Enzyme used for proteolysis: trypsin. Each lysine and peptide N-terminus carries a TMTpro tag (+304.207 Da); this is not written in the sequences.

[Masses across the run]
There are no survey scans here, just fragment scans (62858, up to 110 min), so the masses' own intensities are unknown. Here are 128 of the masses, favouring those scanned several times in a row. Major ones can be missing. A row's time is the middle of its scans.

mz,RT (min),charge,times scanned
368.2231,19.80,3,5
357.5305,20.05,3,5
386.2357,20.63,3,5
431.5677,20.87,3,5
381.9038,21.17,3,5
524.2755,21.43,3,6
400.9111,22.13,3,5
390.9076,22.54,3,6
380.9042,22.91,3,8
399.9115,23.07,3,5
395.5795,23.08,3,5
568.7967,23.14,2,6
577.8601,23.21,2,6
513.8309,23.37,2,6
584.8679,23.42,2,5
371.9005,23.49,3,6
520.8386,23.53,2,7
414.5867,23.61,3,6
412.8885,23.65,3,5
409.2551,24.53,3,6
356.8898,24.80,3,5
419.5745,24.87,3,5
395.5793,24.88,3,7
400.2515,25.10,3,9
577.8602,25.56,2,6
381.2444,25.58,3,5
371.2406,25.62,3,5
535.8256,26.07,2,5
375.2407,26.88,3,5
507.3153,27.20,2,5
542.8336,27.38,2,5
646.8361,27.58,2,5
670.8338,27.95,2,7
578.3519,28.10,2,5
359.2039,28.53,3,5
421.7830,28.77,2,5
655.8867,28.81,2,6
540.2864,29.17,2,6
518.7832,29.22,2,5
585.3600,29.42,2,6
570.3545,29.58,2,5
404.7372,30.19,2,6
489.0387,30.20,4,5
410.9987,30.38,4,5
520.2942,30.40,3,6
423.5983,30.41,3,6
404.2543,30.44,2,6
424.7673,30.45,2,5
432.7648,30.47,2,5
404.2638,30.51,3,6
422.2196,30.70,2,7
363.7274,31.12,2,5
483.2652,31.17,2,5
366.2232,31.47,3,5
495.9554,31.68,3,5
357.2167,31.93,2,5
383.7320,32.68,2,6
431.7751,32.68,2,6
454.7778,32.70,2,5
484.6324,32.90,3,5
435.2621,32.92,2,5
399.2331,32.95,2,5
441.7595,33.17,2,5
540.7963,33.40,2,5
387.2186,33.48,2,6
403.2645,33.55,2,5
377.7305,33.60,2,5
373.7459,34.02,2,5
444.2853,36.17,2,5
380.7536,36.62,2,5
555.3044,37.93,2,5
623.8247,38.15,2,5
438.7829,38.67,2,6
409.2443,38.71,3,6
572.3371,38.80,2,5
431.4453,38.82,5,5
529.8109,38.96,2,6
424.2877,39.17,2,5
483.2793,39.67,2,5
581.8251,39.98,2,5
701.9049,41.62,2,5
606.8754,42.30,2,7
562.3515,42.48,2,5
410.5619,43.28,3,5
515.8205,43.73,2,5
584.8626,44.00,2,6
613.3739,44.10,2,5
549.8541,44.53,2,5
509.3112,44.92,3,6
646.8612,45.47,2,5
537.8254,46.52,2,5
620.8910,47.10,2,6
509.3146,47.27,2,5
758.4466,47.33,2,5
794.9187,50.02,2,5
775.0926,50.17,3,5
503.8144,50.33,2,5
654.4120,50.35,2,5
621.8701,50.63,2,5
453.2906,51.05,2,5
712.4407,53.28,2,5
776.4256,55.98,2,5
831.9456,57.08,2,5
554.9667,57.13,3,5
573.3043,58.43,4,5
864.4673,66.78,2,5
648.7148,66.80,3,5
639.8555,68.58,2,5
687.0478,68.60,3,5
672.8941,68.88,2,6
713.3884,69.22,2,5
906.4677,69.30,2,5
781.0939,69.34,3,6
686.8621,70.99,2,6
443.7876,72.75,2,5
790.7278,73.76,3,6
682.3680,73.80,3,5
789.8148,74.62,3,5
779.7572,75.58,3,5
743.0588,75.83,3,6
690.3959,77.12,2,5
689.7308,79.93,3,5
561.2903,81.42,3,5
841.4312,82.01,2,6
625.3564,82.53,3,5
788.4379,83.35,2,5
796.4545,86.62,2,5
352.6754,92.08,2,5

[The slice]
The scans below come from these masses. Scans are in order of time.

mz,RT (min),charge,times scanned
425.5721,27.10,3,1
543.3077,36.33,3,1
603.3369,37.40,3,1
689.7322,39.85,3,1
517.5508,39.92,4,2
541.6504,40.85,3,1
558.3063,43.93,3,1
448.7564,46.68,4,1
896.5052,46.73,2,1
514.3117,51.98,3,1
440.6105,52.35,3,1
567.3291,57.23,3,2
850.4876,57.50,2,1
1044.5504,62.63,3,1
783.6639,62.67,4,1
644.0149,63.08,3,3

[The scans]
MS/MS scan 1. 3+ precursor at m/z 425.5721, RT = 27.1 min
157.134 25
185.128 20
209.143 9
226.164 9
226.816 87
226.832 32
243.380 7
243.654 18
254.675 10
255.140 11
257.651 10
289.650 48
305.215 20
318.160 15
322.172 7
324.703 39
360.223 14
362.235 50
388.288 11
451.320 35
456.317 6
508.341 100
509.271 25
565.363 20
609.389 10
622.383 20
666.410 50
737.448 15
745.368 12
Best candidate: GM(+15.99)SGGGGK
Confidence: 99%
Interpreted peaks: y1 451.320, y1^2 226.164, y2 508.341, y2^2 254.675, y3 565.363, y4 622.383, b1 362.235, b2 509.271, intact tag 305.215

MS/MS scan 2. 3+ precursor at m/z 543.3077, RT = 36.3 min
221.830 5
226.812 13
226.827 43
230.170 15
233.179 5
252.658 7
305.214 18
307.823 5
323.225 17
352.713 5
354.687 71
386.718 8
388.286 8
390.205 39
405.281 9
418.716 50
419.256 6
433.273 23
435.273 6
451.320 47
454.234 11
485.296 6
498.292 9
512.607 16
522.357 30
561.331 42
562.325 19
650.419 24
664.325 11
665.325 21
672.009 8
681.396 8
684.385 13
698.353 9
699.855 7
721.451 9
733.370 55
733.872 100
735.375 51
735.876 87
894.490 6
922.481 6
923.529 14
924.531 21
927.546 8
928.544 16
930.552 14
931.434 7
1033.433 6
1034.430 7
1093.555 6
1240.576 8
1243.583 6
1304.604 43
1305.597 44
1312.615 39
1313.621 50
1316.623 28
Best candidate: GAAGM(+15.99)AGAAGAAK
Confidence: 90%
Interpreted peaks: y1 451.320, y2 522.357, y4 650.419, y5 721.451, b2 433.273, b4 561.331, y5-NH3^2 352.713, a2 405.281, intact tag 305.214

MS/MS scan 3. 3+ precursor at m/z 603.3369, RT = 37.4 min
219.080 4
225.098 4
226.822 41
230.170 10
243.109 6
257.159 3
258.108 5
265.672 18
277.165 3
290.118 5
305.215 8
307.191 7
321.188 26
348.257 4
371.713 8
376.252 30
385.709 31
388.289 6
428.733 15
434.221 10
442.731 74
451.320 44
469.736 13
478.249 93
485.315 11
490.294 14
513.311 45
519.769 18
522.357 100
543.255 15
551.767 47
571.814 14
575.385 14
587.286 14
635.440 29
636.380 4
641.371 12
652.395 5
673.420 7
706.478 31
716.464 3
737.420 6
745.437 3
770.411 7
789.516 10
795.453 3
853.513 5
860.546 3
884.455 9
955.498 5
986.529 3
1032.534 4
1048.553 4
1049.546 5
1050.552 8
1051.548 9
Best candidate: AHQENAM(+15.99)AIAK
Confidence: 99%
Interpreted peaks: y1 451.320, y2 522.357, y3 635.440, y4 706.478, y5 853.513, b1 376.252, b2 513.311, b2^2 257.159, b3 641.371, b3^2 321.188, b4 770.411, b4^2 385.709, b5 884.455, b5^2 442.731, b6 955.498, b6^2 478.249, b7^2 551.767, b8^2 587.286, y5-CH4SO 789.516, b5-NH3^2 434.221, b6-NH3^2 469.736, b7-NH3^2 543.255, a1 348.257, a2 485.315, int. AM(+15.99) 219.080, int. QE 258.108, int. AM(+15.99)A 290.118, intact tag 305.215

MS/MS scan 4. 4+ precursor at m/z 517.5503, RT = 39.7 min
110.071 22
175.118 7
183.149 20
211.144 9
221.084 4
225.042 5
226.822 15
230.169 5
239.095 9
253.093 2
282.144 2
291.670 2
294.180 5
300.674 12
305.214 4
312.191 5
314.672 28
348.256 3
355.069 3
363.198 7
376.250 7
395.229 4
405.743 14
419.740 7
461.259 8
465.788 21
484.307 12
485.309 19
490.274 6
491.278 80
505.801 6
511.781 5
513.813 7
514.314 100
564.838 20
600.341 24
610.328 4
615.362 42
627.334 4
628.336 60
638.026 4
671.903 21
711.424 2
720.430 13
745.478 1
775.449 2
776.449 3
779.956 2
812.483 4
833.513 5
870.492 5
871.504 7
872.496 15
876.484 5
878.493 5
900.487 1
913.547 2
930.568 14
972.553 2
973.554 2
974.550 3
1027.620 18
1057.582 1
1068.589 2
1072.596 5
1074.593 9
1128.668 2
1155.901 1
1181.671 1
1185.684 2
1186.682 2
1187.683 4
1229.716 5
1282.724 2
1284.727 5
Best candidate: ADHPLTTPPPKER
Confidence: 99%
Interpreted peaks: y1 175.118, y4 833.513, y5 930.568, y5^2 465.788, y6 1027.620, y6^2 514.314, y7 1128.668, y7^2 564.838, y8 1229.716, y8^2 615.362, y9^2 671.903, y10^2 720.430, b1 376.250, b2 491.278, b3 628.336, b3^2 314.672, b4^2 363.198, b5^2 419.740, y5-NH3 913.547, y6-NH3^2 505.801, y10-H2O^2 711.424, y11-H2O^2 779.956, b3-H2O 610.328, b6-H2O^2 461.259, b7-H2O^2 511.781, a1 348.256, a3 600.341, int. PL-CO 183.149, int. PL 211.144, int. DH 253.093, int. PLT-H2O 294.180, int. PLT 312.191, imm H 110.071, intact tag 305.214

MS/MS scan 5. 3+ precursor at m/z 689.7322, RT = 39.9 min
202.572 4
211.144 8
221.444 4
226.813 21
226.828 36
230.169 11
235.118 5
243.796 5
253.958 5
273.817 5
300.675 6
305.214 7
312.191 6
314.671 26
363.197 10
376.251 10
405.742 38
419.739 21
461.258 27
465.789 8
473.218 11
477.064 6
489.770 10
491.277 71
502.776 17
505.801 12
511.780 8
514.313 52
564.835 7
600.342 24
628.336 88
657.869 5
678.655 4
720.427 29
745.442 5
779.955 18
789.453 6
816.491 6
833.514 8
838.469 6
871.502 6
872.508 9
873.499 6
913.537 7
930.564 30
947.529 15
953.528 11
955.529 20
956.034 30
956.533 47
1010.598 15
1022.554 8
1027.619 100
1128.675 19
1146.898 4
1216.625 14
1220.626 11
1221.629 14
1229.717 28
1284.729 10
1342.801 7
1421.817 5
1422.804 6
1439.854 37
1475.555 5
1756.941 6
The same neutral mass as scan 4, at another charge and at about the same time. The peaks in common include that scan's y5, y5^2, y6, y6^2, y7, y7^2, y8 and y10^2.
Best candidate: ADHPLTTPPPKER
Confidence: 99%
Interpreted peaks: y4 833.514, y5 930.564, y5^2 465.789, y6 1027.619, y6^2 514.313, y7 1128.675, y7^2 564.835, y8 1229.717, y9 1342.801, y10 1439.854, y10^2 720.427, b1 376.251, b2 491.277, b3 628.336, b3^2 314.671, b4^2 363.197, b5 838.469, b5^2 419.739, y4-NH3 816.491, y5-NH3 913.537, y6-NH3 1010.598, y6-NH3^2 505.801, y11-H2O^2 779.955, b6-H2O^2 461.258, b7-H2O 1022.554, b7-H2O^2 511.780, a3 600.342, int. PL 211.144, int. HP 235.118, int. PLT 312.191, intact tag 305.214

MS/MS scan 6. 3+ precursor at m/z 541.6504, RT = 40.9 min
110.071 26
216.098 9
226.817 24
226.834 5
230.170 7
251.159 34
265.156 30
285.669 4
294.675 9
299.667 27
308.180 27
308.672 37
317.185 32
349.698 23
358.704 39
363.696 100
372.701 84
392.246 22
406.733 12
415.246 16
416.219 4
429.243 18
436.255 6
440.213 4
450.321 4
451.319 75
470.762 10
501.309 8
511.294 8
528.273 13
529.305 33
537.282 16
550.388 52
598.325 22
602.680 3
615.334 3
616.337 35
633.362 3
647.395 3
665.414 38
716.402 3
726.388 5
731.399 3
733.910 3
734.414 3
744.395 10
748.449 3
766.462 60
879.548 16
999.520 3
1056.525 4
Best candidate: SHSQITDVK
Confidence: 99%
Interpreted peaks: y1 451.319, y2 550.388, y3 665.414, y4 766.462, y5 879.548, b1 392.246, b2 529.305, b2^2 265.156, b3 616.337, b3^2 308.672, b4 744.395, b4^2 372.701, b5^2 429.243, b7^2 537.282, y4-H2O 748.449, b2-H2O 511.294, b3-H2O 598.325, b3-H2O^2 299.667, b4-H2O 726.388, b4-H2O^2 363.696, b6-H2O^2 470.762, b7-NH3 1056.525, b7-H2O^2 528.273, a2 501.309, a4 716.402, int. SQ 216.098, imm H 110.071

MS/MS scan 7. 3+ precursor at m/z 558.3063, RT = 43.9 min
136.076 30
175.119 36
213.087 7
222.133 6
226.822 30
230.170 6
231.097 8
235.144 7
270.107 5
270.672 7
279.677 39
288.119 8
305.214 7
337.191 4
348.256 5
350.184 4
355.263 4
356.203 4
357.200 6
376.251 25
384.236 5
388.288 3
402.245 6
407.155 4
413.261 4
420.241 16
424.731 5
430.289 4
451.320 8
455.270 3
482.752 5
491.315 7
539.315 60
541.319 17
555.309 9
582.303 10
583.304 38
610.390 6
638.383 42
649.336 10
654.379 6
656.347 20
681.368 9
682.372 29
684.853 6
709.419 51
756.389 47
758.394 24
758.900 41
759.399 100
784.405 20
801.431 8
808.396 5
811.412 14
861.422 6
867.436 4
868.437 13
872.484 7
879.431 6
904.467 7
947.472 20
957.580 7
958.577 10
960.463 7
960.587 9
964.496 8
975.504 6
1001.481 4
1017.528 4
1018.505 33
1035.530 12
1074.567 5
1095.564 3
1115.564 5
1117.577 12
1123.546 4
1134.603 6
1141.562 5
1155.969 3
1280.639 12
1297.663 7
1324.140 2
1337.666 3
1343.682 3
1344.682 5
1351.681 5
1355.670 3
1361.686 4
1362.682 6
Best candidate: AYVAYQDQVRR
Confidence: 99%
Interpreted peaks: y1 175.119, y3 430.289, y4^2 279.677, y5^2 337.191, y6 801.431, y7 964.496, y7^2 482.752, y8 1035.530, y9 1134.603, y10 1297.663, y10^2 649.336, b1 376.251, b2 539.315, b3 638.383, b4 709.419, b5 872.484, b7 1115.564, y3-NH3 413.261, y4-NH3 541.319, y5-NH3 656.347, y6-NH3 784.405, y7-NH3 947.472, y8-H2O 1017.528, y8-NH3 1018.505, y9-NH3 1117.577, y10-NH3 1280.639, a1 348.256, a3 610.390, int. QVR 384.236, int. YQD 407.155, imm Y 136.076, intact tag 305.214

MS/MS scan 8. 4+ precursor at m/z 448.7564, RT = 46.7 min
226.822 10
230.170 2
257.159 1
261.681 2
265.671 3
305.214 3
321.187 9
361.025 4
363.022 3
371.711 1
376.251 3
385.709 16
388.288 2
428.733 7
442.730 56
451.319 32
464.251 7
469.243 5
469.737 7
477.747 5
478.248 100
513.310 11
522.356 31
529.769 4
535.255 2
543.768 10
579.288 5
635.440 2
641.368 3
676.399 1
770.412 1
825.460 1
Against scan 3, the neutral mass is about 15.99 Da lighter. Recurring here: that scan's b3^2, b4, b4^2, b5^2, b6^2, y1, y2 and y3. Moved by the same mass, divided by the ion's charge: scan 3's b7^2 to 543.768, b8^2 to 579.288.
Best candidate: AHQENAMAIAK
Confidence: 99%
Interpreted peaks: y1 451.319, y2 522.356, y2^2 261.681, y3 635.440, b1 376.251, b2 513.310, b2^2 257.159, b3 641.368, b3^2 321.187, b4 770.412, b4^2 385.709, b5^2 442.730, b6^2 478.248, b7^2 543.768, b8^2 579.288, b6-H2O^2 469.243, b6-NH3^2 469.737, b7-NH3^2 535.255, intact tag 305.214

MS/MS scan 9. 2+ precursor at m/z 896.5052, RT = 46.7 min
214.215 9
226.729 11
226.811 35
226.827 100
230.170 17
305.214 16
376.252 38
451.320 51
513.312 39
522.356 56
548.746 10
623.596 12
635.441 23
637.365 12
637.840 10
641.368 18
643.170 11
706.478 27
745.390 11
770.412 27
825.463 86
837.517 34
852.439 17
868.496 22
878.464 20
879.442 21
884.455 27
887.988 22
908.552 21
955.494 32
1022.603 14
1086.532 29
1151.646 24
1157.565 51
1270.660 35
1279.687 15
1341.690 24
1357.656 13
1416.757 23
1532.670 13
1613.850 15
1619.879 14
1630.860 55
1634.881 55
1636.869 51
Same neutral mass as scan 8, at another charge and at about the same time. Shared peaks include that scan's b1, b2, b3, b4, y1, y2 and y3.
Best candidate: AHQENAMAIAK
Confidence: 99%
Interpreted peaks: y1 451.320, y2 522.356, y3 635.441, y4 706.478, y5 837.517, y6 908.552, y7 1022.603, y8 1151.646, y9 1279.687, y10 1416.757, b1 376.252, b2 513.312, b3 641.368, b4 770.412, b5 884.455, b6 955.494, b7 1086.532, b8 1157.565, b9 1270.660, b10 1341.690, precursor-NH3^2 887.988, intact tag 305.214

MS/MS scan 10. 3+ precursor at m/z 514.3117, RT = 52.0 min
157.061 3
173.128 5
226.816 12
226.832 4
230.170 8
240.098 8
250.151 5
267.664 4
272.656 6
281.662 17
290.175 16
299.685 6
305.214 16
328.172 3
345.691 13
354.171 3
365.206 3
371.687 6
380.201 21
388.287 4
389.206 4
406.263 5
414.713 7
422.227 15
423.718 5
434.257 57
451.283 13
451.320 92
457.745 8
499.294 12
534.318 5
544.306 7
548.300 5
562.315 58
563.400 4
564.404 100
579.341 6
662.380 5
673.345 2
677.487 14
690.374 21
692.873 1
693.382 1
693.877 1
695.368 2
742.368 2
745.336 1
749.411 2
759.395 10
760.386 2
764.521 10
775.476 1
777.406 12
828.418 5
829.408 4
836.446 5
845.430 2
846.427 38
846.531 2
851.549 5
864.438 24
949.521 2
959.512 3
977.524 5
Best candidate: EQQSSILK
Confidence: 99%
Interpreted peaks: y1 451.320, y2 564.404, y3 677.487, y4 764.521, y5 851.549, b1 434.257, b2 562.315, b3 690.374, b4 777.406, b5 864.438, b6 977.524, b2-H2O 544.306, b3-NH3 673.345, b4-H2O 759.395, b4-NH3 760.386, b5-H2O 846.427, b6-H2O 959.512, a1 406.263, a2 534.318, a3 662.380, a4 749.411, a5 836.446, a6 949.521, intact tag 305.214

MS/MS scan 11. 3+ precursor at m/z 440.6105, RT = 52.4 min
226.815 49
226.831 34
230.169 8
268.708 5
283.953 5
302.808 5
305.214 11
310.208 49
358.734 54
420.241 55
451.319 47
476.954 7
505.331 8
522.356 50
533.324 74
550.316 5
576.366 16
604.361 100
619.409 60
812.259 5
Best candidate: DLAPPAK
Confidence: 99%
Interpreted peaks: y1 451.319, y2 522.356, y3 619.409, y3^2 310.208, y4^2 358.734, b1 420.241, b2 533.324, b3 604.361, a2 505.331, a3 576.366, intact tag 305.214

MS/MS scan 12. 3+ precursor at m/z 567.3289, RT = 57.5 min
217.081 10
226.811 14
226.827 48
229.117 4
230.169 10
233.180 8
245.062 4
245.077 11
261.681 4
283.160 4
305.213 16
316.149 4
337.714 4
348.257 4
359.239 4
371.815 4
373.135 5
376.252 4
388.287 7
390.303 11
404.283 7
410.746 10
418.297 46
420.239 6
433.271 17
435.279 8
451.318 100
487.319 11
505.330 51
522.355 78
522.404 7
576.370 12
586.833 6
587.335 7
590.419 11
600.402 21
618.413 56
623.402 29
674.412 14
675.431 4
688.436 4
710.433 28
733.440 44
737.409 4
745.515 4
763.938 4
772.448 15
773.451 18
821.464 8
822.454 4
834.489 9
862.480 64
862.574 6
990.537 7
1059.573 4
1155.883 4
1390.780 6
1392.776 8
Best candidate: ISLN(+0.98)EQSTAK
Confidence: 99%
Interpreted peaks: y1 451.318, y2 522.355, y2^2 261.681, y3 623.402, y4 710.433, b1 418.297, b2 505.330, b3 618.413, b4 733.440, b5 862.480, b6 990.537, y5-NH3 821.464, y5-H2O^2 410.746, b2-H2O 487.319, b3-H2O 600.402, a1 390.303, a3 590.419, a5 834.489, int. N(+0.98)E-CO 217.081, int. LN(+0.98) 229.117, int. N(+0.98)E 245.077, int. SLN(+0.98) 316.149, int. N(+0.98)EQ 373.135, intact tag 305.213

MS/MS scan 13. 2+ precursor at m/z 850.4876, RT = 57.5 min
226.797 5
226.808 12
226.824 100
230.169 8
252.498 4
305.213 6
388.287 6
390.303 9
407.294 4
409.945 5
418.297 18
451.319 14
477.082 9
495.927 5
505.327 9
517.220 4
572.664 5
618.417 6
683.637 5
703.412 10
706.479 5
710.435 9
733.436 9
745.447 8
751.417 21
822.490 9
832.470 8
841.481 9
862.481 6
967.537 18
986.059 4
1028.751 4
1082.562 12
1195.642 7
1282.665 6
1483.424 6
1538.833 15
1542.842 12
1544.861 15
The same neutral mass as scan 12, in a different charge state and at about the same time. Recurring here: scan 12's b1, b2, b3, b4, b5, y1 and y4.
Best candidate: ISLN(+0.98)EQSTAK
Confidence: 99%
Interpreted peaks: y1 451.319, y4 710.435, y6 967.537, y7 1082.562, y8 1195.642, y9 1282.665, b1 418.297, b2 505.327, b3 618.417, b4 733.436, b5 862.481, a1 390.303, precursor-H2O^2 841.481, intact tag 305.213

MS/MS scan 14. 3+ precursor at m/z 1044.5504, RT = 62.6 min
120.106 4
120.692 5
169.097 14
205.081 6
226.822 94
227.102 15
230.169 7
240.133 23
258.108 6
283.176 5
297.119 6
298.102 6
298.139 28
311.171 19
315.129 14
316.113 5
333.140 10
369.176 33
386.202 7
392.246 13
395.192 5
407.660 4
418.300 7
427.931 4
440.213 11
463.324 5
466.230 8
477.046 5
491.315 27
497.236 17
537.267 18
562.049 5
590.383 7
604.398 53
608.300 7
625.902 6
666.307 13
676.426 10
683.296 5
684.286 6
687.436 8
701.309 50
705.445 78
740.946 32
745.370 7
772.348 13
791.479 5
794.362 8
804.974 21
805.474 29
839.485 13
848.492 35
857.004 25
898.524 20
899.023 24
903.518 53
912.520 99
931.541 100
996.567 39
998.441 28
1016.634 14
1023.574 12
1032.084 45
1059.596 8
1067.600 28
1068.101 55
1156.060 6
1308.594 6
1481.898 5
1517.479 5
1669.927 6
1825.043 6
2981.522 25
Best candidate: LSIKEATEQSQPAAAPEAPAAEQGE
Confidence: 99%
Interpreted peaks: y2 205.081, y3 333.140, y7 701.309, y8 772.348, y10 998.441, y14 1308.594, b1 418.300, b5^2 590.383, b6^2 625.902, b7^2 676.426, b8^2 740.946, b9^2 804.974, b10^2 848.492, b11^2 912.520, b13^2 996.567, b14^2 1032.084, b15^2 1067.600, y3-H2O 315.129, y3-NH3 316.113, y7-H2O 683.296, y7-NH3 684.286, b10-H2O^2 839.485, b11-H2O^2 903.518, b14-NH3^2 1023.574, int. PAA 240.133, int. APE 298.139, int. PAAA 311.171, int. AAPE 369.176, int. PEAP 395.192, int. PEAPA 466.230, int. PAAEQ 497.236, int. PAAAPE 537.267, b9^2 M+1 805.474, b15^2 M+1 1068.101

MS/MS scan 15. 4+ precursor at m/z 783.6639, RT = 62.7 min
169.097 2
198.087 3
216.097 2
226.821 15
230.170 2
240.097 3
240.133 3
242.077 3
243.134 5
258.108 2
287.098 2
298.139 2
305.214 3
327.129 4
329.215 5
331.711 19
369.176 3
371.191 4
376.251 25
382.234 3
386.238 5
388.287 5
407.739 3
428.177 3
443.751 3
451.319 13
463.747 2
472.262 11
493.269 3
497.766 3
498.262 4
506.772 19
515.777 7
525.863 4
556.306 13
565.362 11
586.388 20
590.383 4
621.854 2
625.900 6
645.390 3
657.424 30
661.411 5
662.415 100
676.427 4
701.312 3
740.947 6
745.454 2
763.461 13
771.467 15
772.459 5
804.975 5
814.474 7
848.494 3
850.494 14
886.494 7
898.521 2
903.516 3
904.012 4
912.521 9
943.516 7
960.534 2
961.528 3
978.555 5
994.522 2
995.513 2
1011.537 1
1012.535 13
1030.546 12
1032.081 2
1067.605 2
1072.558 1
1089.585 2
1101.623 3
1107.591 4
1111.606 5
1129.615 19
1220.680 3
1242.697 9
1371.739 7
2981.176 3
The same neutral mass as scan 14, in a different charge state and at about the same time. Recurring here: scan 14's b7^2, b8^2, b9^2, b10^2, b11^2, b14^2, b15^2 and y7.
Best candidate: LSIKEATEQSQPAAAPEAPAAEQGE
Confidence: 90%
Interpreted peaks: y7 701.312, b4^2 525.863, b5^2 590.383, b6^2 625.900, b7^2 676.427, b8^2 740.947, b9^2 804.975, b10^2 848.494, b11^2 912.521, b14^2 1032.081, b15^2 1067.605, b11-H2O^2 903.516, b11-NH3^2 904.012, intact tag 305.214

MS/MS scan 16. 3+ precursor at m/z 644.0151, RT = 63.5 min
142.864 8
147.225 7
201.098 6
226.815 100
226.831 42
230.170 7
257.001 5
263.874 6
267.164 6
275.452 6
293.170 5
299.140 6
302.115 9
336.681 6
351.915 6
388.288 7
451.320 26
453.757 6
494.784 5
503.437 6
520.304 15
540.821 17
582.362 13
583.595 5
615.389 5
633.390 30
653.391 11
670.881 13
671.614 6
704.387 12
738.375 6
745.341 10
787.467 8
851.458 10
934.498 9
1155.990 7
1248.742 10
Best candidate: SQLPGM(+15.99)VEDAMK
Confidence: 99%
Interpreted peaks: y1 451.320, y2 582.362, y3 653.391, b2 520.304, b3 633.390, b5 787.467, b6 934.498, int. PGM(+15.99) 302.115

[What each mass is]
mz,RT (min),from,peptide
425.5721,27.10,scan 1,GM(+15.99)SGGGGK
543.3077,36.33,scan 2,GAAGM(+15.99)AGAAGAAK
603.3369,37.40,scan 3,AHQENAM(+15.99)AIAK
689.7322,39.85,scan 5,ADHPLTTPPPKER
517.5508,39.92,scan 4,ADHPLTTPPPKER
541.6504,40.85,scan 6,SHSQITDVK
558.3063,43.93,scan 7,AYVAYQDQVRR
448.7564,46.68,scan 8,AHQENAMAIAK
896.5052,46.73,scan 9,AHQENAMAIAK
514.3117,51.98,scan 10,EQQSSILK
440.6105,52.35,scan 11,DLAPPAK
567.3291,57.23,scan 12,ISLN(+0.98)EQSTAK
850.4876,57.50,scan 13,ISLN(+0.98)EQSTAK
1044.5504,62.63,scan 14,LSIKEATEQSQPAAAPEAPAAEQGE
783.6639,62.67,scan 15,LSIKEATEQSQPAAAPEAPAAEQGE
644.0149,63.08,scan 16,SQLPGM(+15.99)VEDAMK